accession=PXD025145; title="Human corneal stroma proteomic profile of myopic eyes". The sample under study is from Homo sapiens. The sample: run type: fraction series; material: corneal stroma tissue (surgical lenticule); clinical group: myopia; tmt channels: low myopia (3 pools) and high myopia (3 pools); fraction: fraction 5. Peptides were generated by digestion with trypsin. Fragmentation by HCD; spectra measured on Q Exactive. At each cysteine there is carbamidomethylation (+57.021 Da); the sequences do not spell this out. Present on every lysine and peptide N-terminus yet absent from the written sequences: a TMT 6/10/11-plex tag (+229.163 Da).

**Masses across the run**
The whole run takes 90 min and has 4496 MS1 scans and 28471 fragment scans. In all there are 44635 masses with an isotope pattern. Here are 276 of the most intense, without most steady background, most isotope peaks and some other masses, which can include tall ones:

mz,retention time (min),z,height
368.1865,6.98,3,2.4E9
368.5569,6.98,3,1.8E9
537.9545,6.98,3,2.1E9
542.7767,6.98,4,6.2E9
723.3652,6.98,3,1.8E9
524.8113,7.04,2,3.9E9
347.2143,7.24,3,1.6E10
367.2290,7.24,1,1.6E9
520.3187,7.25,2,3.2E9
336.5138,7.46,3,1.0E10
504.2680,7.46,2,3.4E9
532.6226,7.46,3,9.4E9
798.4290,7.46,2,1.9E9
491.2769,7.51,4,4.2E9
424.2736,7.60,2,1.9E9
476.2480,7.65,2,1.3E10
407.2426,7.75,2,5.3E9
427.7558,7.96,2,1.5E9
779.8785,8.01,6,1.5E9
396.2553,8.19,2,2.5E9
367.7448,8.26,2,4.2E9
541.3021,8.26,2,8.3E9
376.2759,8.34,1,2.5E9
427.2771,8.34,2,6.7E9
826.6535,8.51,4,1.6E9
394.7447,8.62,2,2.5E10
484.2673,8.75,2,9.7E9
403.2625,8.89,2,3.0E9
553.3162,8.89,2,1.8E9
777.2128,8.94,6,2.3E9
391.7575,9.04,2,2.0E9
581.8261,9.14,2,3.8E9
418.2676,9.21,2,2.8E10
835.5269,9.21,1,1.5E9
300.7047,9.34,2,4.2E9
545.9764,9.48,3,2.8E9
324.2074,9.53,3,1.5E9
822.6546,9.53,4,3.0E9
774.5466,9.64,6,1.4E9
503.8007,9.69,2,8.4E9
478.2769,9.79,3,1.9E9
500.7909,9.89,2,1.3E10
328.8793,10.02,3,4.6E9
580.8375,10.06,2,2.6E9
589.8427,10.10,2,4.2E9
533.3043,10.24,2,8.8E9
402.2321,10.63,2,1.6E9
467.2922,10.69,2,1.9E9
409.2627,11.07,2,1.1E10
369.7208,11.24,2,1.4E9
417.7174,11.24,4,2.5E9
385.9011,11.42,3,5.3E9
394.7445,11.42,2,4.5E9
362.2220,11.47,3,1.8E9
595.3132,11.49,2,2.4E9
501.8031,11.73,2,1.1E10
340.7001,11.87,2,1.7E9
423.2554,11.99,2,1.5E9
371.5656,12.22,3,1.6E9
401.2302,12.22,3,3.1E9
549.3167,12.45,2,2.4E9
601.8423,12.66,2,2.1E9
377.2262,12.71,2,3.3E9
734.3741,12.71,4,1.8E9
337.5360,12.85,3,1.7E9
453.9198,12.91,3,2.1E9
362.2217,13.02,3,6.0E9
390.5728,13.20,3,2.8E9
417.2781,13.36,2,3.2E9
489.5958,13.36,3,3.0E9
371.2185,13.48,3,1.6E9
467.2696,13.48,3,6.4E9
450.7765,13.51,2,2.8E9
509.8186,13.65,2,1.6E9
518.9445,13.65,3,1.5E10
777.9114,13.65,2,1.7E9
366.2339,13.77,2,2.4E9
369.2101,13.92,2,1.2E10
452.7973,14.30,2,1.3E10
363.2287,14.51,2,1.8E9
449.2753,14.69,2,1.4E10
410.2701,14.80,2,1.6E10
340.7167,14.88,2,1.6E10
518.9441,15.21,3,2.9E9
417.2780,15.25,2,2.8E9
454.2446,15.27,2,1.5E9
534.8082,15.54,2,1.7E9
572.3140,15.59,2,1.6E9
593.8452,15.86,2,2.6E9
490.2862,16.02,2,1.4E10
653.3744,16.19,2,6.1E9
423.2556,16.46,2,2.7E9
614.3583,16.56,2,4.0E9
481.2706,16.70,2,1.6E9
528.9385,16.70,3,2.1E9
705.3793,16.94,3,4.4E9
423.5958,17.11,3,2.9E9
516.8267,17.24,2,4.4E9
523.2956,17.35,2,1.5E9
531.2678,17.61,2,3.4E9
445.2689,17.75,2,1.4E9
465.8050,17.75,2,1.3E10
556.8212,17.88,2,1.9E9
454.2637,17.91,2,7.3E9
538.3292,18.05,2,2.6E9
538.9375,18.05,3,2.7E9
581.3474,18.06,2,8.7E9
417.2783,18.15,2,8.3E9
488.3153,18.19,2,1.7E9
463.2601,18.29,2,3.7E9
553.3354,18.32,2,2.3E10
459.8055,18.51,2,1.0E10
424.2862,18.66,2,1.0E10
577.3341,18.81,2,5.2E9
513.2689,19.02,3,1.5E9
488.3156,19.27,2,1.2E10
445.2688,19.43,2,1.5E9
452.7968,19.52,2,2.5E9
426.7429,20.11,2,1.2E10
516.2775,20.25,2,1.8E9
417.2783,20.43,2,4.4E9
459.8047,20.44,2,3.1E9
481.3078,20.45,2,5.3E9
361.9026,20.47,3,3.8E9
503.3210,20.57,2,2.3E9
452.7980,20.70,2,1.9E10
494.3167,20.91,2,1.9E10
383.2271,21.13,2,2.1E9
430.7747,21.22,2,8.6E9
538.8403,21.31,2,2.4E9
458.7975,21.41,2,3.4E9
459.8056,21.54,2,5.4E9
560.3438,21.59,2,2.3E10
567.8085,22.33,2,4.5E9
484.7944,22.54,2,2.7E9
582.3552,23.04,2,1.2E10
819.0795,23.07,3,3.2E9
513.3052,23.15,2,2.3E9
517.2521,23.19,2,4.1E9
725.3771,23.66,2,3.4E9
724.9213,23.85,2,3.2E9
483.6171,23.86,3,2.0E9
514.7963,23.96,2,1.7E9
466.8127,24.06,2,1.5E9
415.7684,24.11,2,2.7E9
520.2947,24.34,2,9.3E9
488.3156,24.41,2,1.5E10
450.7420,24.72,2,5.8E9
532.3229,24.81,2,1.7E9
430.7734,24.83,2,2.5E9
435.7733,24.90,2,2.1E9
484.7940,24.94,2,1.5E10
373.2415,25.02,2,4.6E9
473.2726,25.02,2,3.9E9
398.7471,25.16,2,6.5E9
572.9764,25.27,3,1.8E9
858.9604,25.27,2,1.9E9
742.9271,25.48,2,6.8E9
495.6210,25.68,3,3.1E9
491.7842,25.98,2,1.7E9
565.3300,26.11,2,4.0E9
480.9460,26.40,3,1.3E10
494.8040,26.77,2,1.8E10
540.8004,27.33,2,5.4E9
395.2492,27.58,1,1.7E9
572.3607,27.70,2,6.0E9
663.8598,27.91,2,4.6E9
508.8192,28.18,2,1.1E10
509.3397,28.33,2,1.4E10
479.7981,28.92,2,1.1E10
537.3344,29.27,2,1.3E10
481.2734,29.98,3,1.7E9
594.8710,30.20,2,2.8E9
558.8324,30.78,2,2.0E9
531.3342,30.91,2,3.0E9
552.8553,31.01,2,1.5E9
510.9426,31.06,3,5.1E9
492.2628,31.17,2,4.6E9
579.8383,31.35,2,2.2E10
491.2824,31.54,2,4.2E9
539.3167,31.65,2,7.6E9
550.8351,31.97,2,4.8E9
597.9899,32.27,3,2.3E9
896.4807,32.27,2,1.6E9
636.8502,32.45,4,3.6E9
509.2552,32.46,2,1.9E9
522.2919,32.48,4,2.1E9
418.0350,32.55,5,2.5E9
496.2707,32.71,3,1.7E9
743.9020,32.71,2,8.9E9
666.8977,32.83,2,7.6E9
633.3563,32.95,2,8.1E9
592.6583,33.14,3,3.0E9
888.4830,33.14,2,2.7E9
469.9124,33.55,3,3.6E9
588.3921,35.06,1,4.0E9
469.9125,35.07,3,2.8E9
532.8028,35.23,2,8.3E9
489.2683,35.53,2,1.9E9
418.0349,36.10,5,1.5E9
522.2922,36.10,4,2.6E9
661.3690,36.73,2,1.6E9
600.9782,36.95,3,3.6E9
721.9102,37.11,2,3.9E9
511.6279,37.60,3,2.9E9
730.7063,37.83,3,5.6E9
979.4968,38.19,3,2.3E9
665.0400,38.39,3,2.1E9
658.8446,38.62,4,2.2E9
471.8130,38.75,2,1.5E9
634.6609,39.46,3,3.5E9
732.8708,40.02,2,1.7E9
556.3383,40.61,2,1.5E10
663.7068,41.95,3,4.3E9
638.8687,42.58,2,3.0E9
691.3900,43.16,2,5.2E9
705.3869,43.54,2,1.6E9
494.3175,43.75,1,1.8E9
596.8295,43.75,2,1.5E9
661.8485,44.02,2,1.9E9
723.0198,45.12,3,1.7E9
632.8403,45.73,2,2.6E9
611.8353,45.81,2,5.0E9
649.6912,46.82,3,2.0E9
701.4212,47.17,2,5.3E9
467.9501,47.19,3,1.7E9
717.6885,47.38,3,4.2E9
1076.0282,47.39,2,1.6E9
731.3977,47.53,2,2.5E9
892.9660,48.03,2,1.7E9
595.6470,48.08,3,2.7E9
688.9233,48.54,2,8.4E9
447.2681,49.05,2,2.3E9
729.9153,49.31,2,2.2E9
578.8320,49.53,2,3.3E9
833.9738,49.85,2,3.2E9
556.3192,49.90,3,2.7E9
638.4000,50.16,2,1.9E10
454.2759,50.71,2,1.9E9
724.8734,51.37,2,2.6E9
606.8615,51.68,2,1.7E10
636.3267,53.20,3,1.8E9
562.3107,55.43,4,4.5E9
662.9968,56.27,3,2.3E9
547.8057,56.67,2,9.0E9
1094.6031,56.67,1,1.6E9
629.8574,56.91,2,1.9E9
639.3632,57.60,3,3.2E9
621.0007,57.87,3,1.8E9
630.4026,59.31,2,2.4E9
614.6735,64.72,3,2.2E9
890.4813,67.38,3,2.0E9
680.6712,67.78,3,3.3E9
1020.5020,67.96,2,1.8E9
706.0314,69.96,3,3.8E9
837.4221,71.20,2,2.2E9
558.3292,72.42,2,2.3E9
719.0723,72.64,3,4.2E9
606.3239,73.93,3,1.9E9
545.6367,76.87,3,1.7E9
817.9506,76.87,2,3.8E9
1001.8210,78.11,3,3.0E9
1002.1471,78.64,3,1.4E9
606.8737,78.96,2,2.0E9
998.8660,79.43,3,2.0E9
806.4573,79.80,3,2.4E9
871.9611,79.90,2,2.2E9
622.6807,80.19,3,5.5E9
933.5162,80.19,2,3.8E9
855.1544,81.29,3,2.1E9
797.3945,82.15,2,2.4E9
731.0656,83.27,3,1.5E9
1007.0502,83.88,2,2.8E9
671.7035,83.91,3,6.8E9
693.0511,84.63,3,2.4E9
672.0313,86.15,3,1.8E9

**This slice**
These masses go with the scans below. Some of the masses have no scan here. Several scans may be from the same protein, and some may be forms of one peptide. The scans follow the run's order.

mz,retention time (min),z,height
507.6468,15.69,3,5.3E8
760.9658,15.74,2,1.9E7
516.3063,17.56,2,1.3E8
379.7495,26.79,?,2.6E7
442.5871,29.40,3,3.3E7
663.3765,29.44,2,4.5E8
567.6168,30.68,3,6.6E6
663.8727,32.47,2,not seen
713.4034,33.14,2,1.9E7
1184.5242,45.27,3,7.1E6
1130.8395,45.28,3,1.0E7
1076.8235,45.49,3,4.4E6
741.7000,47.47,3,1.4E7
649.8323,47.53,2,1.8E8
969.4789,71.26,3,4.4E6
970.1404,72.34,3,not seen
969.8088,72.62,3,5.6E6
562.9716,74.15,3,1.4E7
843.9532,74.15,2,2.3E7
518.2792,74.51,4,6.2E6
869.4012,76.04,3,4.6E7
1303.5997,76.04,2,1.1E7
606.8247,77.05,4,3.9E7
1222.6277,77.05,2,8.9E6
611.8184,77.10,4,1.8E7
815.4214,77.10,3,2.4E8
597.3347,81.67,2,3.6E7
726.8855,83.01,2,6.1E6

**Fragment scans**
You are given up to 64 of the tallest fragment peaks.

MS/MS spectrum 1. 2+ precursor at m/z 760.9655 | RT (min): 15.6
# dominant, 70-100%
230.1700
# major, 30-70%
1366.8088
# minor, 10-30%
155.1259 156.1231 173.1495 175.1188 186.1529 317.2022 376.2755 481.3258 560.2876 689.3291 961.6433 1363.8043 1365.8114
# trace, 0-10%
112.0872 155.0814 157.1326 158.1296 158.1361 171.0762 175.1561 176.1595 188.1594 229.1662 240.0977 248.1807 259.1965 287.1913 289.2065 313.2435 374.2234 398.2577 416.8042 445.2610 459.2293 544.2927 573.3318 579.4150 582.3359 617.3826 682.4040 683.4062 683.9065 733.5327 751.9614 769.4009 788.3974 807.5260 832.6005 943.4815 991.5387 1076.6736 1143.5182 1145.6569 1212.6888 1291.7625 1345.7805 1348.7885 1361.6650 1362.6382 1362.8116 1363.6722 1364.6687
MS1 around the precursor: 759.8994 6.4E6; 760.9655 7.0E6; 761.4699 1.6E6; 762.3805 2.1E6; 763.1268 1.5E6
First choice: SQDEVKK
Match confidence: 99%
Protein: Collagen alpha-1(XII) chain (COL12A1, Q99715)
Fragment ions: {"y1 +K": 376.2755, "y2 +K": 733.5327, "y3 +V": 832.6005, "y4 +E": 961.6433, "y4++": 481.3258, "y5 +D": 1076.6736, "b1 +S": 317.2022, "b2 +Q": 445.2610, "b3 +D": 560.2876, "b4 +E": 689.3291, "b5 +V": 788.3974, "b6 +K": 1145.6569, "b6++": 573.3318, "a1": 289.2065, "prec-H2O++": 751.9614, "intact tag": 230.1700}

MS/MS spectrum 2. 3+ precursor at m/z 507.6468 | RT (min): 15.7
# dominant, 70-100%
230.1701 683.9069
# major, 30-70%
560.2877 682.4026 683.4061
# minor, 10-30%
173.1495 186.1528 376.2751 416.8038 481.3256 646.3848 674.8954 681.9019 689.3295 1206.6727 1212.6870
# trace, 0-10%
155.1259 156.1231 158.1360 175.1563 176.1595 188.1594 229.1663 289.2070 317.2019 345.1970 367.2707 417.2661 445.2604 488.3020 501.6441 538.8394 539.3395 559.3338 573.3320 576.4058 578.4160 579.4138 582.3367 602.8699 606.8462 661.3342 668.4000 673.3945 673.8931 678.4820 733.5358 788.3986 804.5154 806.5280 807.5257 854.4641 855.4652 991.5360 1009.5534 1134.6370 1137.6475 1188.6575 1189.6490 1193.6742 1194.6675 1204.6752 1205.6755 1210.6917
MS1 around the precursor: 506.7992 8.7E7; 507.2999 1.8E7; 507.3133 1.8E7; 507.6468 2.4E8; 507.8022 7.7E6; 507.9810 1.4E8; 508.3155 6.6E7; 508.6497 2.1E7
The same neutral mass as scan 1, in a different charge state and at about the same time. The peaks in common include that scan's b2, b3, b4, b5, b6++, y1, y2 and y4++.
First choice: SQDEVKK
Match confidence: 99%
Protein: Collagen alpha-1(XII) chain (COL12A1, Q99715)
Fragment ions: {"y1 +K": 376.2751, "y2 +K": 733.5358, "y2++": 367.2707, "y3++ +V": 416.8038, "y4++ +E": 481.3256, "y5++ +D": 538.8394, "y6++ +Q": 602.8699, "b1 +S": 317.2019, "b2 +Q": 445.2604, "b3 +D": 560.2877, "b4 +E": 689.3295, "b5 +V": 788.3986, "b6++ +K": 573.3320, "a1": 289.2070, "a2": 417.2661, "a4": 661.3342, "prec-H2O+++": 501.6441, "intact tag": 230.1701, "y5++ isotope": 539.3395}

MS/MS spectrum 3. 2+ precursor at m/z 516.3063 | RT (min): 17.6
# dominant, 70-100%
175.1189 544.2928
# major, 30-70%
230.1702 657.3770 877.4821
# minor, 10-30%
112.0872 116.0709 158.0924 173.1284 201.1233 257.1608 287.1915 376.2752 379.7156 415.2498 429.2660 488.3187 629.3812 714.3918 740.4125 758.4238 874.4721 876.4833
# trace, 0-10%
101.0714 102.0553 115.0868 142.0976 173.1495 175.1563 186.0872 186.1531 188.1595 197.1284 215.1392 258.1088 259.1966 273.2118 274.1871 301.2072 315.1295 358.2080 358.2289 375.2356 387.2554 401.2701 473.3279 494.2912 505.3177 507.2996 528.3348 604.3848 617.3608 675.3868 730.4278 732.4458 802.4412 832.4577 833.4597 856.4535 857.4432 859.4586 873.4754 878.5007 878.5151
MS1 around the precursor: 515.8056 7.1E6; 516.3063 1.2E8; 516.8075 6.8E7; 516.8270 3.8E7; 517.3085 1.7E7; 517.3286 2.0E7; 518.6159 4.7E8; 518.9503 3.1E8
First choice: GQEITVR
Match confidence: 99%
Protein: Collagen alpha-1(XII) chain (COL12A1, Q99715)
Fragment ions: {"y1 +R": 175.1189, "y2 +V": 274.1871, "y3 +T": 375.2356, "y4 +I": 488.3187, "y5 +E": 617.3608, "b1 +G": 287.1915, "b2 +Q": 415.2498, "b3 +E": 544.2928, "b4 +I": 657.3770, "b5 +T": 758.4238, "y1-NH3": 158.0924, "y2-NH3": 257.1608, "y3-NH3": 358.2080, "b5-H2O": 740.4125, "a1": 259.1966, "a2": 387.2554, "a4": 629.3812, "a5": 730.4278, "prec-H2O++": 507.2996, "internal TV-CO": 173.1284, "internal IT-H2O": 197.1284, "internal TV": 201.1233, "internal IT": 215.1392, "internal QE": 258.1088, "Q immonium": 101.0714, "E immonium": 102.0553, "R-NH3 immonium": 112.0872, "intact tag": 230.1702}

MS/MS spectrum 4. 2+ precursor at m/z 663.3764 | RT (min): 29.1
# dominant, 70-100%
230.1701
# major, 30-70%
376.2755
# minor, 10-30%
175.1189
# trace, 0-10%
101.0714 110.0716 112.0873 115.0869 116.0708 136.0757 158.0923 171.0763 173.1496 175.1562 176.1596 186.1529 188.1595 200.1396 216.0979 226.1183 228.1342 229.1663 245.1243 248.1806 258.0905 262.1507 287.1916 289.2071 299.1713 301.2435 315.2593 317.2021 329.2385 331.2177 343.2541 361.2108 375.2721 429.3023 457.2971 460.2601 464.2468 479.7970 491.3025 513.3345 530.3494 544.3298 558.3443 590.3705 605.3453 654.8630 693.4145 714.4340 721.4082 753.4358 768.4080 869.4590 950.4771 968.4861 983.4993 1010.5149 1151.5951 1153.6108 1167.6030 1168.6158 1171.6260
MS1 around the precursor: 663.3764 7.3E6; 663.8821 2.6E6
First choice: LNTYNDK
Match confidence: 99%
Protein: Collagen alpha-1(XII) chain (COL12A1, Q99715)
Fragment ions: {"y1 +K": 376.2755, "y2 +D": 491.3025, "y3 +N": 605.3453, "y4 +Y": 768.4080, "y5 +T": 869.4590, "y6 +N": 983.4993, "b1 +L": 343.2541, "b2 +N": 457.2971, "b3 +T": 558.3443, "b4 +Y": 721.4082, "b6 +ND": 950.4771, "a1": 315.2593, "a2": 429.3023, "a3": 530.3494, "a4": 693.4145, "prec-NH3++": 654.8630, "Y immonium": 136.0757, "intact tag": 230.1701}

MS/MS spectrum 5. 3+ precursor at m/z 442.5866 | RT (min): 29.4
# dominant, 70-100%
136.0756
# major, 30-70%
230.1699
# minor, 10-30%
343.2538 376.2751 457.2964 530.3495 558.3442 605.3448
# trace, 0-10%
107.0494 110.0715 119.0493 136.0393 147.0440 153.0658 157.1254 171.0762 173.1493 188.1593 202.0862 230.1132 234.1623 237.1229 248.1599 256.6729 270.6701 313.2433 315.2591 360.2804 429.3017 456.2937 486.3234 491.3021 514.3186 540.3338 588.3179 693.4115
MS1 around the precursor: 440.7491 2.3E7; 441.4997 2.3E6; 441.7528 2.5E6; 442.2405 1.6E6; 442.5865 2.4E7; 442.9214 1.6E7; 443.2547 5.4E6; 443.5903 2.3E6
The same neutral mass as scan 4, in a different charge state and at about the same time. The peaks in common include scan 4's b1, b2, b3, y1, y2 and y3.
First choice: LNTYNDK
Match confidence: 98%
Protein: Collagen alpha-1(XII) chain (COL12A1, Q99715)
Fragment ions: {"y1 +K": 376.2751, "y2 +D": 491.3021, "y3 +N": 605.3448, "b1 +L": 343.2538, "b2 +N": 457.2964, "b3 +T": 558.3442, "y3-NH3": 588.3179, "b3-H2O": 540.3338, "a1": 315.2591, "a2": 429.3017, "a3": 530.3495, "Y immonium": 136.0756, "intact tag": 230.1699}

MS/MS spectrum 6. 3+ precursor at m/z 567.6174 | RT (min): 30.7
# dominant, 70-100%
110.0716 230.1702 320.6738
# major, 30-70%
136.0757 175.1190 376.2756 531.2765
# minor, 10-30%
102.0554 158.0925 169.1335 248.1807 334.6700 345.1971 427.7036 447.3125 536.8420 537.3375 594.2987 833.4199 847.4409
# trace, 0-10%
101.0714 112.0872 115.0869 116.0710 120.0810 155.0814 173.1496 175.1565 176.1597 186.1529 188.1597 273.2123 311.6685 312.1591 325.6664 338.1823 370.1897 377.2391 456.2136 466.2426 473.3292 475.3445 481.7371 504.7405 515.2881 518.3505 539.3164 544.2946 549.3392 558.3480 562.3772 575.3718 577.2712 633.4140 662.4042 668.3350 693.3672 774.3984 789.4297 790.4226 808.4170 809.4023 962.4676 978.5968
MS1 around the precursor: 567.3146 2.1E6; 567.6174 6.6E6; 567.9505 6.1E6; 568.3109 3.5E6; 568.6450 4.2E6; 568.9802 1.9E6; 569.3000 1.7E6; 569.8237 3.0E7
First choice: WDHADGPVQQYR
Match confidence: 99%
Protein: Collagen alpha-1(XII) chain (COL12A1, Q99715)
Fragment ions: {"y1 +R": 175.1190, "y2 +Y": 338.1823, "y3 +Q": 466.2426, "y4 +Q": 594.2987, "y5 +V": 693.3672, "y6 +P": 790.4226, "y7 +G": 847.4409, "y8 +D": 962.4676, "y8++": 481.7371, "b2 +WD": 531.2765, "b3 +H": 668.3350, "b3++": 334.6700, "b4++ +A": 370.1897, "b5++ +D": 427.7036, "b6++ +G": 456.2136, "b7++ +P": 504.7405, "y1-NH3": 158.0925, "y4-NH3": 577.2712, "b3-H2O++": 325.6664, "internal GP": 155.0814, "Q immonium": 101.0714, "H immonium": 110.0716, "R-NH3 immonium": 112.0872, "Y immonium": 136.0757, "intact tag": 230.1702}

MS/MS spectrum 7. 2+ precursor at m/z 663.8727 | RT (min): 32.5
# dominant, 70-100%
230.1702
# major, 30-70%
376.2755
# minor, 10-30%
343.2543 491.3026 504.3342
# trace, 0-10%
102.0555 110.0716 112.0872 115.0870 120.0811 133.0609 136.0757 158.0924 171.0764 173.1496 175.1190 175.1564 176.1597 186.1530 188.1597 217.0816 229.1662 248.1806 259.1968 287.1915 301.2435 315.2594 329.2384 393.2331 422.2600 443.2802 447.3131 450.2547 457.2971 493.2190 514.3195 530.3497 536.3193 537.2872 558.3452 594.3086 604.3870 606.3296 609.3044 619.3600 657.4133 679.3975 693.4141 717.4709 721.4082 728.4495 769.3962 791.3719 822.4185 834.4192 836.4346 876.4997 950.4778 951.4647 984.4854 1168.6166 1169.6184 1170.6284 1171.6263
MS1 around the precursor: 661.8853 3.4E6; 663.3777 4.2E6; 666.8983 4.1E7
Compared with scan 4, the neutral mass is about 0.99 Da heavier. The peaks in common include that scan's b1, b2, b3, b4, y1 and y2. Shifted by that mass: scan 4's b6 to 951.4647, y3 to 606.3296, y4 to 769.3962, y6 to 984.4854.
First choice: LNTYN[Deamidated]DK
Match confidence: 90%
Protein: Collagen alpha-1(XII) chain (COL12A1, Q99715)
Fragment ions: {"y1 +K": 376.2755, "y2 +D": 491.3026, "y3 +N[Deamidated]": 606.3296, "y4 +Y": 769.3962, "y6 +NT": 984.4854, "b1 +L": 343.2543, "b2 +N": 457.2971, "b3 +T": 558.3452, "b4 +Y": 721.4082, "b5 +N[Deamidated]": 836.4346, "b6 +D": 951.4647, "a1": 315.2594, "a3": 530.3497, "a4": 693.4141, "Y immonium": 136.0757, "intact tag": 230.1702}

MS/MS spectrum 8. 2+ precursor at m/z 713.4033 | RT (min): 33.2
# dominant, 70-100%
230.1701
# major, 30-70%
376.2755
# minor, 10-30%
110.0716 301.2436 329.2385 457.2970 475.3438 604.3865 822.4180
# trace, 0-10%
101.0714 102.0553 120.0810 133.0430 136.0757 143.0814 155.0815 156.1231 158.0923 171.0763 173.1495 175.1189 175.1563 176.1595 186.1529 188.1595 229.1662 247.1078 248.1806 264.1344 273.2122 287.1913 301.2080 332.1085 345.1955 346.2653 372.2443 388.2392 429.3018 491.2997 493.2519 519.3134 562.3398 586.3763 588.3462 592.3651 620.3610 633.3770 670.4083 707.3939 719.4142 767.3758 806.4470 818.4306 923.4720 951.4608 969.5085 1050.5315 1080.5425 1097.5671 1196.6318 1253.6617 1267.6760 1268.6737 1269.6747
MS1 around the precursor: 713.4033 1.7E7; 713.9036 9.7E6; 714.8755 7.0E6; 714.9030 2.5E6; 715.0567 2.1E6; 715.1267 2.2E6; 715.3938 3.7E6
First choice: VQYSDEVK
Match confidence: 99%
Protein: Collagen alpha-1(XII) chain (COL12A1, Q99715)
Fragment ions: {"y1 +K": 376.2755, "y2 +V": 475.3438, "y3 +E": 604.3865, "y4 +D": 719.4142, "y5 +S": 806.4470, "y6 +Y": 969.5085, "y7 +Q": 1097.5671, "b1 +V": 329.2385, "b2 +Q": 457.2970, "b3 +Y": 620.3610, "b4 +S": 707.3939, "b5 +D": 822.4180, "b6 +E": 951.4608, "b7 +V": 1050.5315, "y3-H2O": 586.3763, "y7-NH3": 1080.5425, "a1": 301.2436, "a2": 429.3018, "a3": 592.3651, "a6": 923.4720, "internal SDE": 332.1085, "Q immonium": 101.0714, "E immonium": 102.0553, "Y immonium": 136.0757, "intact tag": 230.1701}

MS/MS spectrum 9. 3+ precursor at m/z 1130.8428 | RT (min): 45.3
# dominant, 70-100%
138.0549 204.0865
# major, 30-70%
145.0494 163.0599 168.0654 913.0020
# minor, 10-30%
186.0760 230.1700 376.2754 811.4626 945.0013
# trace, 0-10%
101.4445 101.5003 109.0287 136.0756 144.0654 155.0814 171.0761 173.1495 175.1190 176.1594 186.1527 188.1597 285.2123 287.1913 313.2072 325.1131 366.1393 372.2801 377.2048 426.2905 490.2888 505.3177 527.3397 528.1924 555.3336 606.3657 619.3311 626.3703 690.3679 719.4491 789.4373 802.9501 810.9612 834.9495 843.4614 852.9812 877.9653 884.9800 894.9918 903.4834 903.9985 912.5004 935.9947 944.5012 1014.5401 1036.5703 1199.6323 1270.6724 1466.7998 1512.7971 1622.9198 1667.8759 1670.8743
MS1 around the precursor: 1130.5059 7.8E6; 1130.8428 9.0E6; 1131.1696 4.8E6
First choice: M[Oxidation]LEAYN[Glycan:HexNAc2Hex8]LTEK with an M+2 precursor
Match confidence: 90%
Protein: Collagen alpha-1(XII) chain (COL12A1, Q99715)
Fragment ions: {"y1 +K": 376.2754, "y2 +E": 505.3177, "y3 +T": 606.3657, "y4 +L": 719.4491, "b1 +M[Oxidation]": 377.2048, "b2 +L": 490.2888, "b3 +E": 619.3311, "b4 +A": 690.3679, "b2-CH4SO": 426.2905, "b3-CH4SO": 555.3336, "b4-CH4SO": 626.3703, "b5-CH4SO": 789.4373, "HexNAc fragment oxonium": 138.0549, "HexNAc fragment oxonium": 144.0654, "HexNAc-2H2O oxonium": 168.0654, "HexNAc-H2O oxonium": 186.0760, "HexNAc oxonium": 204.0865, "HexHexNAc oxonium": 366.1393, "Hex2HexNAc oxonium": 528.1924, "Y0++": 843.4614, "Y1++": 945.0013, "Y immonium": 136.0756, "intact tag": 230.1700}

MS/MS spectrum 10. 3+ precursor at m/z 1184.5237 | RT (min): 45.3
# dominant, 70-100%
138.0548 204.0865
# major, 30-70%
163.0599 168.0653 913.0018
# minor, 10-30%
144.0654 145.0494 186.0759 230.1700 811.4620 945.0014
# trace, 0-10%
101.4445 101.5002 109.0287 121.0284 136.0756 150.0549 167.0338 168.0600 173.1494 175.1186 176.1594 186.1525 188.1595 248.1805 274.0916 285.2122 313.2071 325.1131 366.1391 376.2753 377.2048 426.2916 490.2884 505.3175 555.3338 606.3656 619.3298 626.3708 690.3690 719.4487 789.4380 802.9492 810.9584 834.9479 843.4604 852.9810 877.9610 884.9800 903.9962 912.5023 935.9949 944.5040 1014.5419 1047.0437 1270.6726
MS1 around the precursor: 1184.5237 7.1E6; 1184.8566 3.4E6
First choice: M[Oxidation]LEAYN[Glycan:HexNAc2Hex9]LTEK with an M+1 precursor
Match confidence: 90%
Protein: Collagen alpha-1(XII) chain (COL12A1, Q99715)
Fragment ions: {"y1 +K": 376.2753, "y2 +E": 505.3175, "y3 +T": 606.3656, "y4 +L": 719.4487, "b1 +M[Oxidation]": 377.2048, "b2 +L": 490.2884, "b3 +E": 619.3298, "b4 +A": 690.3690, "b2-CH4SO": 426.2916, "b3-CH4SO": 555.3338, "b4-CH4SO": 626.3708, "b5-CH4SO": 789.4380, "HexNAc fragment oxonium": 138.0548, "HexNAc fragment oxonium": 144.0654, "HexNAc-2H2O oxonium": 168.0653, "HexNAc-H2O oxonium": 186.0759, "HexNAc oxonium": 204.0865, "HexHexNAc oxonium": 366.1391, "Y0++": 843.4604, "Y1++": 945.0014, "Y immonium": 136.0756, "intact tag": 230.1700}

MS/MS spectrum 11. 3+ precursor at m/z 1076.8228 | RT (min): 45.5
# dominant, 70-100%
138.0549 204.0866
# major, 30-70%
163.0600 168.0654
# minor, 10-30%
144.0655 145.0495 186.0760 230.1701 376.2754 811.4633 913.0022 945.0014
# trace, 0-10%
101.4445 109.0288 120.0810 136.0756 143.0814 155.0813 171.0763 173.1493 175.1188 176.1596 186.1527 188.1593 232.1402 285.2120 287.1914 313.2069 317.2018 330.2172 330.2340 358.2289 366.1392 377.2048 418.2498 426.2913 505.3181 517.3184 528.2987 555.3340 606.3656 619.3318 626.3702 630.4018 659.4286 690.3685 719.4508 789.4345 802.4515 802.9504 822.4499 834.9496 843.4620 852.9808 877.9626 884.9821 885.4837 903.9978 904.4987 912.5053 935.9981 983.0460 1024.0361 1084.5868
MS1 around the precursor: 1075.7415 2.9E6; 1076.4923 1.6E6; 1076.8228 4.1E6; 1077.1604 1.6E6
First choice: M[Oxidation]LEAYN[Glycan:HexNAc2Hex7]LTEK with an M+2 precursor
Match confidence: 90%
Protein: Collagen alpha-1(XII) chain (COL12A1, Q99715)
Fragment ions: {"y1 +K": 376.2754, "y2 +E": 505.3181, "y3 +T": 606.3656, "y4 +L": 719.4508, "b1 +M[Oxidation]": 377.2048, "b3 +LE": 619.3318, "b4 +A": 690.3685, "b2-CH4SO": 426.2913, "b3-CH4SO": 555.3340, "b4-CH4SO": 626.3702, "b5-CH4SO": 789.4345, "HexNAc fragment oxonium": 138.0549, "HexNAc fragment oxonium": 144.0655, "HexNAc-2H2O oxonium": 168.0654, "HexNAc-H2O oxonium": 186.0760, "HexNAc oxonium": 204.0866, "HexHexNAc oxonium": 366.1392, "Y0++": 843.4620, "Y1++": 945.0014, "Y immonium": 136.0756, "intact tag": 230.1701}

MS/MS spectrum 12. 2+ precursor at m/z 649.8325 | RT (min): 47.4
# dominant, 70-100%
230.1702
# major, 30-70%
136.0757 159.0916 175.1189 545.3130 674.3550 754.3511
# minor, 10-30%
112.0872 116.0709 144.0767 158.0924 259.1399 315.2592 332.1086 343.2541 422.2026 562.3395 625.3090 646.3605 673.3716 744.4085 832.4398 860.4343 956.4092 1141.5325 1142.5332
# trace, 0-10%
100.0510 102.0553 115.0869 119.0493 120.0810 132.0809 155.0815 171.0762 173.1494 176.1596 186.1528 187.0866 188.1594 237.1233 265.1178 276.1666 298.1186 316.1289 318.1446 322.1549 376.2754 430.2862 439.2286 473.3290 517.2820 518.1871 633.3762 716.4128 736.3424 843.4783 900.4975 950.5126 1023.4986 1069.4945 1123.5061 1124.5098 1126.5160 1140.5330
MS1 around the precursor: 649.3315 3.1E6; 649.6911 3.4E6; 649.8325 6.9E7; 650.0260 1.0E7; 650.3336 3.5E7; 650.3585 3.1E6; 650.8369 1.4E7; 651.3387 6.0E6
First choice: ISDEWYTR
Match confidence: 99%
Protein: Collagen alpha-1(XII) chain (COL12A1, Q99715)
Fragment ions: {"y1 +R": 175.1189, "y2 +T": 276.1666, "y3 +Y": 439.2286, "y4 +W": 625.3090, "y5 +E": 754.3511, "y7 +SD": 956.4092, "b1 +I": 343.2541, "b2 +S": 430.2862, "b3 +D": 545.3130, "b4 +E": 674.3550, "b5 +W": 860.4343, "b6 +Y": 1023.4986, "y1-NH3": 158.0924, "y2-NH3": 259.1399, "y3-NH3": 422.2026, "y5-H2O": 736.3424, "a1": 315.2592, "a4": 646.3605, "a5": 832.4398, "internal YT-CO": 237.1233, "internal YT": 265.1178, "internal EW-H2O": 298.1186, "internal EW": 316.1289, "internal SDE": 332.1086, "internal SDEW": 518.1871, "E immonium": 102.0553, "R-NH3 immonium": 112.0872, "Y immonium": 136.0757, "W immonium": 159.0916, "intact tag": 230.1702}

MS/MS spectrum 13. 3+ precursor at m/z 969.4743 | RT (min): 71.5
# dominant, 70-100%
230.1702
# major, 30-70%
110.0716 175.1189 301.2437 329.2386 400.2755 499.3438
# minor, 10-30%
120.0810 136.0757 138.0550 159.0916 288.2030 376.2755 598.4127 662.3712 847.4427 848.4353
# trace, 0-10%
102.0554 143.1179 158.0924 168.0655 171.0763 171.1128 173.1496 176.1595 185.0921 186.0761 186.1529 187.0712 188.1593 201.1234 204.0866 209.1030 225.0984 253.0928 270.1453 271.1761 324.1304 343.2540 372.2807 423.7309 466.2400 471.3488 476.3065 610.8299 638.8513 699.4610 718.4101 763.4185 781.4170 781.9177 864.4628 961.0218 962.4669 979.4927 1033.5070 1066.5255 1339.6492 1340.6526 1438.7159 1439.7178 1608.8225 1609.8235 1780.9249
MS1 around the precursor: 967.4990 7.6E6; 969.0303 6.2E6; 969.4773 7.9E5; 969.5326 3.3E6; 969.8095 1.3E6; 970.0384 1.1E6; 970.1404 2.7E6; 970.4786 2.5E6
Relative to scan 6, this peptide measures about 1205.57 Da heavier. The peaks in common include that scan's y1, y3, y7 and y8.
First choice: VFGETTNSLSVAWDHADGPVQQYR
Match confidence: 90%
Protein: Collagen alpha-1(XII) chain (COL12A1, Q99715)
Fragment ions: {"y1 +R": 175.1189, "y3 +QY": 466.2400, "y7": 847.4427, "y8 +D": 962.4669, "y9 +A": 1033.5070, "b1 +V": 329.2386, "b2 +F": 476.3065, "b4 +GE": 662.3712, "b5 +T": 763.4185, "b6 +T": 864.4628, "y1-NH3": 158.0924, "a1": 301.2437, "internal DHA": 324.1304, "E immonium": 102.0554, "H immonium": 110.0716, "F immonium": 120.0810, "Y immonium": 136.0757, "W immonium": 159.0916, "intact tag": 230.1702}
Probably co-isolated: VAVVTYNNEVTTEIR, 2+, precursor 969.03. Ions: y2 288.2030, b2 400.2755, b3 499.3438, b4 598.4127, b5 699.4610, y6 718.4101, y11 1339.6492, y12 1438.7159, y14 1608.8225

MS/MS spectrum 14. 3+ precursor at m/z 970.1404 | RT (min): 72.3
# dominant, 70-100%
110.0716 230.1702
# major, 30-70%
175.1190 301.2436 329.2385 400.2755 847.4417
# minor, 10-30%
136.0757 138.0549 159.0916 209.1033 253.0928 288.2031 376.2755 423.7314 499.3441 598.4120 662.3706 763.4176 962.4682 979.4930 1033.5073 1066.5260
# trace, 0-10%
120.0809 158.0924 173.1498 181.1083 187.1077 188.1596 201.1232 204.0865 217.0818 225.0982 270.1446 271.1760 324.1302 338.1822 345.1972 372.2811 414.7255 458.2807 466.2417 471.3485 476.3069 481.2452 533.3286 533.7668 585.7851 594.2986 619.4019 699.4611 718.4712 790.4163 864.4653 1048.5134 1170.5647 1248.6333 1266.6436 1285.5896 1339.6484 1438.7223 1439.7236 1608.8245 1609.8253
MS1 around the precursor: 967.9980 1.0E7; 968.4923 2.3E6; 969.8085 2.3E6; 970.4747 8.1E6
First choice: VFGETTN[Deamidated]SLSVAWDHADGPVQQYR with an M+1 precursor
Match confidence: 90%
Protein: Collagen alpha-1(XII) chain (COL12A1, Q99715)
Fragment ions: {"y1 +R": 175.1190, "y2 +Y": 338.1822, "y3 +Q": 466.2417, "y4 +Q": 594.2986, "y6 +PV": 790.4163, "y7 +G": 847.4417, "y8 +D": 962.4682, "y9 +A": 1033.5073, "y10 +H": 1170.5647, "y10++": 585.7851, "y11 +D": 1285.5896, "b1 +V": 329.2385, "b2 +F": 476.3069, "b3 +G": 533.3286, "b4 +E": 662.3706, "b5 +T": 763.4176, "b6 +T": 864.4653, "b7 +N[Deamidated]": 979.4930, "b8 +S": 1066.5260, "b10 +LS": 1266.6436, "y1-NH3": 158.0924, "b8-H2O": 1048.5134, "b10-H2O": 1248.6333, "a1": 301.2436, "internal HA-CO": 181.1083, "internal SV": 187.1077, "internal SL": 201.1232, "internal HA": 209.1033, "internal TN[Deamidated]": 217.0818, "internal DH-CO": 225.0982, "internal DH": 253.0928, "internal DHA": 324.1302, "H immonium": 110.0716, "F immonium": 120.0809, "Y immonium": 136.0757, "W immonium": 159.0916, "intact tag": 230.1702}

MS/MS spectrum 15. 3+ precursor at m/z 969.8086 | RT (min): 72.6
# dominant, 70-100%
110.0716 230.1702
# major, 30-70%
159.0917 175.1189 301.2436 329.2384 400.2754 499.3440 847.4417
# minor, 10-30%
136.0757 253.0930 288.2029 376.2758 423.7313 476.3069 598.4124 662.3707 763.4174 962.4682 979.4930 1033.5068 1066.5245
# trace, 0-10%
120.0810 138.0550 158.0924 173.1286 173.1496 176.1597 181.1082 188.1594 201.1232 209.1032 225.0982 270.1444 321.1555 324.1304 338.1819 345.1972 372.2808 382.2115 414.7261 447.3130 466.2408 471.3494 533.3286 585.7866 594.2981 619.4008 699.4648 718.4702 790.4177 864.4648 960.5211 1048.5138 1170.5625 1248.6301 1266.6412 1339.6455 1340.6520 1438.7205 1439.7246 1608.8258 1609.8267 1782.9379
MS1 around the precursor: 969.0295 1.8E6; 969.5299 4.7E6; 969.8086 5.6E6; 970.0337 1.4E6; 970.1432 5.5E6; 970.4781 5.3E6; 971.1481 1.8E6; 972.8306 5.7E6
Compared with scan 13, this peptide measures about 1.00 Da heavier. Recurring here: scan 13's b4, b5, b6, y1, y3, y7, y8 and y9.
First choice: VFGETTN[Deamidated]SLSVAWDHADGPVQQYR
Match confidence: 99%
Protein: Collagen alpha-1(XII) chain (COL12A1, Q99715)
Fragment ions: {"y1 +R": 175.1189, "y2 +Y": 338.1819, "y3 +Q": 466.2408, "y4 +Q": 594.2981, "y6 +PV": 790.4177, "y7 +G": 847.4417, "y8 +D": 962.4682, "y9 +A": 1033.5068, "y10 +H": 1170.5625, "y10++": 585.7866, "b1 +V": 329.2384, "b2 +F": 476.3069, "b3 +G": 533.3286, "b4 +E": 662.3707, "b5 +T": 763.4174, "b6 +T": 864.4648, "b7 +N[Deamidated]": 979.4930, "b8 +S": 1066.5245, "b10 +LS": 1266.6412, "y1-NH3": 158.0924, "y2-NH3": 321.1555, "b8-H2O": 1048.5138, "b10-H2O": 1248.6301, "a1": 301.2436, "internal SL-CO": 173.1286, "internal HA-CO": 181.1082, "internal SL": 201.1232, "internal HA": 209.1032, "internal DH-CO": 225.0982, "internal DH": 253.0930, "internal DHA": 324.1304, "internal GPVQ": 382.2115, "H immonium": 110.0716, "F immonium": 120.0810, "Y immonium": 136.0757, "W immonium": 159.0917, "intact tag": 230.1702}

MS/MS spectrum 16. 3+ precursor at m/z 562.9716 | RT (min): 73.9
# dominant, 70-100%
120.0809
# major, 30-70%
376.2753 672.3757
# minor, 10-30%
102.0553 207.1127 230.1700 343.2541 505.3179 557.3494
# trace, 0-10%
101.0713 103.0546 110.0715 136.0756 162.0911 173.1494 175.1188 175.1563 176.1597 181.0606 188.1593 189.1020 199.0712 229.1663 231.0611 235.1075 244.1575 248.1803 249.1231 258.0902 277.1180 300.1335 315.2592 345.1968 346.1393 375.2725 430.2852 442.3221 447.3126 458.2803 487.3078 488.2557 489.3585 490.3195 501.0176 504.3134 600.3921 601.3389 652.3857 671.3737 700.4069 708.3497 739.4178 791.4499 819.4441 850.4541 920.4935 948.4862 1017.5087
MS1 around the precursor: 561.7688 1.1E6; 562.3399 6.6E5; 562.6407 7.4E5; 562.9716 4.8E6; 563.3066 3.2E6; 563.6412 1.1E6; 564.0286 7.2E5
First choice: IVDDFESFEK
Match confidence: 99%
Protein: Collagen alpha-1(XII) chain (COL12A1, Q99715)
Fragment ions: {"y1 +K": 376.2753, "y2 +E": 505.3179, "y3 +F": 652.3857, "y4 +S": 739.4178, "b1 +I": 343.2541, "b2 +V": 442.3221, "b3 +D": 557.3494, "b4 +D": 672.3757, "b5 +F": 819.4441, "b6 +E": 948.4862, "y2-H2O": 487.3078, "y2-H2O++": 244.1575, "y5-H2O": 850.4541, "b7-H2O": 1017.5087, "a1": 315.2592, "a5": 791.4499, "a6": 920.4935, "internal SF-CO": 207.1127, "internal DD": 231.0611, "internal SF": 235.1075, "internal FE-CO": 249.1231, "internal FE": 277.1180, "E immonium": 102.0553, "F immonium": 120.0809, "intact tag": 230.1700}

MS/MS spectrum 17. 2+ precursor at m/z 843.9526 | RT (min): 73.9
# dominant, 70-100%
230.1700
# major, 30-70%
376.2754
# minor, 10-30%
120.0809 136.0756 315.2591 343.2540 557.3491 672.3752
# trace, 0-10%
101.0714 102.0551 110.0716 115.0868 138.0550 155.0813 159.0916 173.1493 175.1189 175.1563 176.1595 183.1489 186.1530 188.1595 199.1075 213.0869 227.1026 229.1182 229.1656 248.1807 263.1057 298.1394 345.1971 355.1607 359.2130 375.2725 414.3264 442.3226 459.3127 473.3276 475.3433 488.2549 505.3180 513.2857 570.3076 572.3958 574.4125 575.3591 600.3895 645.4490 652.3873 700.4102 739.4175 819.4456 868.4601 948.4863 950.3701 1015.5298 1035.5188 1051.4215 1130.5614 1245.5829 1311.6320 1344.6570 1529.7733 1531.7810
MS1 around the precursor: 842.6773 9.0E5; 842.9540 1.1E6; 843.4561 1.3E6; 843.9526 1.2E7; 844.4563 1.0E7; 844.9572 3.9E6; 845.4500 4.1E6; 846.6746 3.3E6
The same neutral mass as scan 16, in a different charge state and at about the same time. Shared peaks include that scan's b3, b4, b5, b6, y1, y2, y3 and y4.
First choice: IVDDFESFEK
Match confidence: 99%
Protein: Collagen alpha-1(XII) chain (COL12A1, Q99715)
Fragment ions: {"y1 +K": 376.2754, "y2 +E": 505.3180, "y3 +F": 652.3873, "y4 +S": 739.4175, "y5 +E": 868.4601, "y6 +F": 1015.5298, "y7 +D": 1130.5614, "y8 +D": 1245.5829, "y9 +V": 1344.6570, "b1 +I": 343.2540, "b2 +V": 442.3226, "b3 +D": 557.3491, "b4 +D": 672.3752, "b5 +F": 819.4456, "b6 +E": 948.4863, "b7 +S": 1035.5188, "b9 +FE": 1311.6320, "a1": 315.2591, "a2": 414.3264, "E immonium": 102.0551, "F immonium": 120.0809, "intact tag": 230.1700}

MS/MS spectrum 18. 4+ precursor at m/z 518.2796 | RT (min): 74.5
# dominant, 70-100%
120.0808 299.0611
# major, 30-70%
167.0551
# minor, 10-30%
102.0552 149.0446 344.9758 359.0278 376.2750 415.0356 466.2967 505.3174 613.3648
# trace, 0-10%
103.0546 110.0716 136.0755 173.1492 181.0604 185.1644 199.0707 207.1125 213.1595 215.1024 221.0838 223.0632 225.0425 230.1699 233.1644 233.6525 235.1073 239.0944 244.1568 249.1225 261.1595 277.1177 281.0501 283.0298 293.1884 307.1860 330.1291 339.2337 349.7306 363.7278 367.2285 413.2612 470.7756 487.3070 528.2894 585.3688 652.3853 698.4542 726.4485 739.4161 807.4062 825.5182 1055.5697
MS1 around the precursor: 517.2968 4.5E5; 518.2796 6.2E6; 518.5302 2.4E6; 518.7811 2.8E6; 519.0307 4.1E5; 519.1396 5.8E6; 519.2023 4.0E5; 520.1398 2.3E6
Relative to scan 16, this peptide measures about 383.20 Da heavier. Shared peaks include that scan's y1, y2, y3 and y4. Shifted by that mass: scan 16's b1 to 726.4485 (b4 here), b2 to 825.5182 (b5 here), b4 to 1055.5697 (b7 here).
First choice: HVFIVDDFESFEK
Match confidence: 99%
Protein: Collagen alpha-1(XII) chain (COL12A1, Q99715)
Fragment ions: {"y1 +K": 376.2750, "y2 +E": 505.3174, "y3 +F": 652.3853, "y4 +S": 739.4161, "b1 +H": 367.2285, "b2 +V": 466.2967, "b2++": 233.6525, "b3 +F": 613.3648, "b3++": 307.1860, "b4 +I": 726.4485, "b4++": 363.7278, "b5 +V": 825.5182, "b5++": 413.2612, "b6++ +D": 470.7756, "b7 +D": 1055.5697, "b7++": 528.2894, "y2-H2O": 487.3070, "y2-H2O++": 244.1568, "a1": 339.2337, "a3": 585.3688, "a4": 698.4542, "internal IV-CO": 185.1644, "internal SF-CO": 207.1125, "internal IV": 213.1595, "internal VD": 215.1024, "internal FI-CO": 233.1644, "internal SF": 235.1073, "internal FE-CO": 249.1225, "internal FI": 261.1595, "internal FE": 277.1177, "internal VDD": 330.1291, "E immonium": 102.0552, "H immonium": 110.0716, "F immonium": 120.0808, "intact tag": 230.1699}

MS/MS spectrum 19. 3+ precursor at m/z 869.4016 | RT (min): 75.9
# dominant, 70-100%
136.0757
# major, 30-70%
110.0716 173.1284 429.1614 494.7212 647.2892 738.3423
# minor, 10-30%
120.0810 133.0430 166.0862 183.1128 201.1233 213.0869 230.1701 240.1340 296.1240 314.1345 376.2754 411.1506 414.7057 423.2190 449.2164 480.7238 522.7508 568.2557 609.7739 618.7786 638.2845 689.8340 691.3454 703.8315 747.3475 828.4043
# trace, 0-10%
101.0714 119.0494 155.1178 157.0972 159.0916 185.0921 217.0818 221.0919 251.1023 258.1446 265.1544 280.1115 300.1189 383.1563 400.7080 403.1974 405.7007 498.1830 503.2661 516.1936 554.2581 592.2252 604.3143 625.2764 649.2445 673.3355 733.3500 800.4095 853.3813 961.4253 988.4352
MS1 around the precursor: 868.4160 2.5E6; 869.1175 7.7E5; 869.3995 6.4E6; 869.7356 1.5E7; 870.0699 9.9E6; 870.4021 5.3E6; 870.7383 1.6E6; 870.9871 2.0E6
First choice: GSETSHCFTGLSPDTDYGVTVF
Match confidence: 99%
Protein: Collagen alpha-1(XII) chain (COL12A1, Q99715)
Fragment ions: {"y1 +F": 166.0862, "y2 +V": 265.1544, "b3 +GSE": 503.2661, "b4 +T": 604.3143, "b5 +S": 691.3454, "b6 +H": 828.4043, "b6++": 414.7057, "b7 +C": 988.4352, "b7++": 494.7212, "b8++ +F": 568.2557, "b9++ +T": 618.7786, "b10++ +G": 647.2892, "b11++ +L": 703.8315, "b12++ +S": 747.3475, "b14++ +PD": 853.3813, "b16++ +TD": 961.4253, "b5-H2O": 673.3355, "b6-H2O++": 405.7007, "b9-H2O++": 609.7739, "b10-H2O++": 638.2845, "b12-H2O++": 738.3423, "a6": 800.4095, "internal GV": 157.0972, "internal LS-CO": 173.1284, "internal LS-H2O": 183.1128, "internal SP": 185.0921, "internal LS": 201.1233, "internal PD": 213.0869, "internal SE": 217.0818, "internal YG": 221.0919, "internal GLS-H2O": 240.1340, "internal GLS": 258.1446, "internal PDT-H2O": 296.1240, "internal SPD": 300.1189, "internal PDT": 314.1345, "internal PDTD": 429.1614, "internal PDTDY": 592.2252, "internal PDTDYG": 649.2445, "H immonium": 110.0716, "F immonium": 120.0810, "C(cam) immonium": 133.0430, "Y immonium": 136.0757, "intact tag": 230.1701}

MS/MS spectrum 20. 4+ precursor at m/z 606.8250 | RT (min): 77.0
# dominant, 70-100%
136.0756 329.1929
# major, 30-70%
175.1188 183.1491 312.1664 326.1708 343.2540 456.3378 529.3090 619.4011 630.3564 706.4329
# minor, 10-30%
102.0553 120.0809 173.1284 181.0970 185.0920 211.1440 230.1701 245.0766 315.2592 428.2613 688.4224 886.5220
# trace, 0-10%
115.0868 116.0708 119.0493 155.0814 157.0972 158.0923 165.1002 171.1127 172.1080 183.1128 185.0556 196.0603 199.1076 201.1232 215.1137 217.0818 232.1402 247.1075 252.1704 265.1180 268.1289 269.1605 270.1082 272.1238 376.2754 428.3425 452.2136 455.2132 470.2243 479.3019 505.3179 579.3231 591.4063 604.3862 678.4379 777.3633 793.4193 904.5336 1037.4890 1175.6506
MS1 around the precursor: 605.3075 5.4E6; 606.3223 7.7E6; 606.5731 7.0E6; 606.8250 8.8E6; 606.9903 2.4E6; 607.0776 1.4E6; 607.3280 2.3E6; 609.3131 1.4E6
First choice: IIYSPTVGDPIDEYTTVPGR with an M+2 precursor
Match confidence: 99%
Protein: Collagen alpha-1(XII) chain (COL12A1, Q99715)
Fragment ions: {"y1 +R": 175.1188, "y2 +G": 232.1402, "y3 +P": 329.1929, "y3++": 165.1002, "y4 +V": 428.2613, "y5 +T": 529.3090, "y6 +T": 630.3564, "y7 +Y": 793.4193, "y9 +DE": 1037.4890, "b1 +I": 343.2540, "b2 +I": 456.3378, "b3 +Y": 619.4011, "b4 +S": 706.4329, "b6 +PT": 904.5336, "b9 +VGD": 1175.6506, "y1-NH3": 158.0923, "y2-NH3": 215.1137, "y3-NH3": 312.1664, "b4-H2O": 688.4224, "b6-H2O": 886.5220, "a1": 315.2592, "a2": 428.3425, "a3": 591.4063, "a4": 678.4379, "internal PG": 155.0814, "internal VG": 157.0972, "internal PT-CO": 171.1127, "internal TV-CO": 173.1284, "internal PT-H2O": 181.0970, "internal TV-H2O": 183.1128, "internal PI-CO": 183.1491, "internal SP": 185.0920, "internal PT": 199.1076, "internal TV": 201.1232, "internal PI": 211.1440, "internal DE-CO": 217.0818, "internal DE": 245.0766, "internal YT-H2O": 247.1075, "internal YT": 265.1180, "internal GDP": 270.1082, "internal VGD": 272.1238, "internal DPI": 326.1708, "internal PIDE": 455.2132, "internal PTVGD": 470.2243, "E immonium": 102.0553, "Y immonium": 136.0756, "intact tag": 230.1701}

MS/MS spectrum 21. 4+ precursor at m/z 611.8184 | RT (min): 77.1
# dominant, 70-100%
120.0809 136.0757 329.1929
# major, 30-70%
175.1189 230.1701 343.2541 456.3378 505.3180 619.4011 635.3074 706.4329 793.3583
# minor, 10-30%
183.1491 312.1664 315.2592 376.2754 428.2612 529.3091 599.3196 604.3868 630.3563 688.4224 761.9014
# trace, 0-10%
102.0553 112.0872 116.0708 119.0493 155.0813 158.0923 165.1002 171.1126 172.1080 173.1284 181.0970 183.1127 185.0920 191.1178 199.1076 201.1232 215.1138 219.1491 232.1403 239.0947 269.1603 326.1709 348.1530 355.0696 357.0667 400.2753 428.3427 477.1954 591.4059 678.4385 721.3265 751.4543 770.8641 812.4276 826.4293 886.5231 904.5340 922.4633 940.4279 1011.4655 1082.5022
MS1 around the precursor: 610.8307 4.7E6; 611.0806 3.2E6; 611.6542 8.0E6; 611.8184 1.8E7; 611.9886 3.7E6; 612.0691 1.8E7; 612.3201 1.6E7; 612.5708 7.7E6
First choice: IIYSPTVGDPIDEYTTVPGR with a sodium ion in place of a proton (+21.982 Da) (unlocalised)
Match confidence: 90%
Protein: Collagen alpha-1(XII) chain (COL12A1, Q99715)
Fragment ions: {"y1 +R": 175.1189, "y2 +G": 232.1403, "y3 +P": 329.1929, "y3++": 165.1002, "y4 +V": 428.2612, "y5 +T": 529.3091, "y6 +T": 630.3563, "y8 +EY": 922.4633, "y13++": 721.3265, "y14++ +V": 770.8641, "b1 +I": 343.2541, "b2 +I": 456.3378, "b3 +Y": 619.4011, "b4 +S": 706.4329, "b6 +PT": 904.5340, "y1-NH3": 158.0923, "y2-NH3": 215.1138, "y3-NH3": 312.1664, "b4-H2O": 688.4224, "b6-H2O": 886.5231, "a1": 315.2592, "a2": 428.3427, "a3": 591.4059, "a4": 678.4385, "internal PG": 155.0813, "internal PT-CO": 171.1126, "internal TV-CO": 173.1284, "internal PT-H2O": 181.0970, "internal TV-H2O": 183.1127, "internal SP": 185.0920, "internal PT": 199.1076, "internal TV": 201.1232, "internal PID": 326.1709, "internal YSP": 348.1530, "E immonium": 102.0553, "R-NH3 immonium": 112.0872, "Y immonium": 136.0757, "intact tag": 230.1701}

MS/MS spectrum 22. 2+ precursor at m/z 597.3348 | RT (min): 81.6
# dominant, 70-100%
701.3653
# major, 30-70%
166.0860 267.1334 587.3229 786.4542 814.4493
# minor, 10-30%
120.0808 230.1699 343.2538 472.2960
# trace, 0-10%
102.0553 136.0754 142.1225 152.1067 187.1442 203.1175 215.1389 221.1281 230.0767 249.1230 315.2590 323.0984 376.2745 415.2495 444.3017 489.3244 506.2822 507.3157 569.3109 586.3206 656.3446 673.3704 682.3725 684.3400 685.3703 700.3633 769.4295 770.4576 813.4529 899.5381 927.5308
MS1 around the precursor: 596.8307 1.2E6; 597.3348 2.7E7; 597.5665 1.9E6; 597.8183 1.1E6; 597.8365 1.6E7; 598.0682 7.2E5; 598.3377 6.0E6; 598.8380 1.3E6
First choice: IEDNLITF
Match confidence: 99%
Protein: Collagen alpha-1(XII) chain (COL12A1, Q99715)
Fragment ions: {"y1 +F": 166.0860, "y2 +T": 267.1334, "b1 +I": 343.2538, "b2 +E": 472.2960, "b3 +D": 587.3229, "b4 +N": 701.3653, "b5 +L": 814.4493, "b6 +I": 927.5308, "y2-H2O": 249.1230, "b3-H2O": 569.3109, "b4-NH3": 684.3400, "a1": 315.2590, "a2": 444.3017, "a4": 673.3704, "a5": 786.4542, "a6": 899.5381, "internal IT-CO": 187.1442, "internal IT": 215.1389, "internal DN": 230.0767, "E immonium": 102.0553, "F immonium": 120.0808, "intact tag": 230.1699}

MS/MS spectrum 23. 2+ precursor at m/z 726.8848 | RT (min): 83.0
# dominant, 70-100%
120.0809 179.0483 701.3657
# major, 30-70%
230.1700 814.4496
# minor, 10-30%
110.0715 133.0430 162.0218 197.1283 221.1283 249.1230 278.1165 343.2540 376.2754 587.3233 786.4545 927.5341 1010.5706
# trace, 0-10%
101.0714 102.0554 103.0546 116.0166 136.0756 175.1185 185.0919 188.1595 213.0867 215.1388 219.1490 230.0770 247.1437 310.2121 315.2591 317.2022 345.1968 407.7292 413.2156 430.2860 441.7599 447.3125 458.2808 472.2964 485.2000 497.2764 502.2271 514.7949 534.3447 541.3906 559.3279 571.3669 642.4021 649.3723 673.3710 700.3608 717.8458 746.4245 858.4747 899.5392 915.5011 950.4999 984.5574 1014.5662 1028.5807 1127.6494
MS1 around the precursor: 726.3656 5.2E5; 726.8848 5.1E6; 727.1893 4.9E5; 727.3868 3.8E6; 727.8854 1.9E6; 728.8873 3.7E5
Against scan 22, this peptide measures about 259.10 Da heavier. Shared peaks include scan 22's b1, b2, b3, b4, b5 and b6.
First choice: IEDNLITFVC
Match confidence: 99%
Protein: Collagen alpha-1(XII) chain (COL12A1, Q99715)
Fragment ions: {"y1 +C": 179.0483, "y2 +V": 278.1165, "b1 +I": 343.2540, "b2 +E": 472.2964, "b3 +D": 587.3233, "b4 +N": 701.3657, "b5 +L": 814.4496, "b6 +I": 927.5341, "b7 +T": 1028.5807, "b7-H2O": 1010.5706, "a1": 315.2591, "a3": 559.3279, "a4": 673.3710, "a5": 786.4545, "a6": 899.5392, "internal IT-H2O": 197.1283, "internal IT": 215.1388, "internal FV-CO": 219.1490, "internal TF-CO": 221.1283, "internal DN": 230.0770, "internal FV": 247.1437, "internal TF": 249.1230, "E immonium": 102.0554, "F immonium": 120.0809, "C(cam) immonium": 133.0430, "intact tag": 230.1700}

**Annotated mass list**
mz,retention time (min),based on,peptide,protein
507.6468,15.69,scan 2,SQDEVKK,COL12A1
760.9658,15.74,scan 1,SQDEVKK,COL12A1
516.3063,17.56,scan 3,GQEITVR,COL12A1
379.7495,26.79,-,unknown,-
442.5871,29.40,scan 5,LNTYNDK,COL12A1
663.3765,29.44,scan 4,LNTYNDK,COL12A1
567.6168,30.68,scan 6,WDHADGPVQQYR,COL12A1
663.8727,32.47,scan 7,LNTYN[Deamidated]DK,COL12A1
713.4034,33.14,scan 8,VQYSDEVK,COL12A1
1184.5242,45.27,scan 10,M[Oxidation]LEAYN[Glycan:HexNAc2Hex9]LTEK with an M+1 precursor,COL12A1
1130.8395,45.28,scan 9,M[Oxidation]LEAYN[Glycan:HexNAc2Hex8]LTEK with an M+2 precursor,COL12A1
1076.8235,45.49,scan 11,M[Oxidation]LEAYN[Glycan:HexNAc2Hex7]LTEK with an M+2 precursor,COL12A1
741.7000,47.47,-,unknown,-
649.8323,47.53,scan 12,ISDEWYTR,COL12A1
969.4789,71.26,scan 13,VFGETTNSLSVAWDHADGPVQQYR,COL12A1
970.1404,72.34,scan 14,VFGETTN[Deamidated]SLSVAWDHADGPVQQYR with an M+1 precursor,COL12A1
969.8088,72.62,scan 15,VFGETTN[Deamidated]SLSVAWDHADGPVQQYR,COL12A1
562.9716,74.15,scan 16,IVDDFESFEK,COL12A1
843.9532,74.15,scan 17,IVDDFESFEK,COL12A1
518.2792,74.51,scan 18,HVFIVDDFESFEK,COL12A1
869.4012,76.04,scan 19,GSETSHCFTGLSPDTDYGVTVF,COL12A1
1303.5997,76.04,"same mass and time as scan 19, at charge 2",GSETSHCFTGLSPDTDYGVTVF,COL12A1
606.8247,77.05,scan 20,IIYSPTVGDPIDEYTTVPGR with an M+2 precursor,COL12A1
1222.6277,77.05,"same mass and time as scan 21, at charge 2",IIYSPTVGDPIDEYTTVPGR with a sodium ion in place of a proton (+21.982 Da); the site is not settled,COL12A1
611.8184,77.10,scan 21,"IIYSPTVGDPIDEYTTVPGR and a sodium ion in place of a proton (+21.982 Da), position not fixed by the fragments",COL12A1
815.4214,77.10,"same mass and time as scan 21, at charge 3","IIYSPTVGDPIDEYTTVPGR plus a sodium ion in place of a proton (+21.982 Da), site not determined",COL12A1
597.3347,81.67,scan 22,IEDNLITF,COL12A1
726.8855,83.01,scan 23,IEDNLITFVC,COL12A1

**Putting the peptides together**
- Scans 1, 2, 3, 4, 5, 6, 7, 8, 9, 10, 11, 12, 13, 14, 15, 16, 17, 18, 19, 20, 21, 22 and 23: 14 peptides of Collagen alpha-1(XII) chain (COL12A1, Q99715). These scans cover residues 2033-2076, 2124-2131, 2245-2273, 2366-2373, 2378-2384, 2437-2443, 2479-2501 and 2523-2532 of its 3063 residues.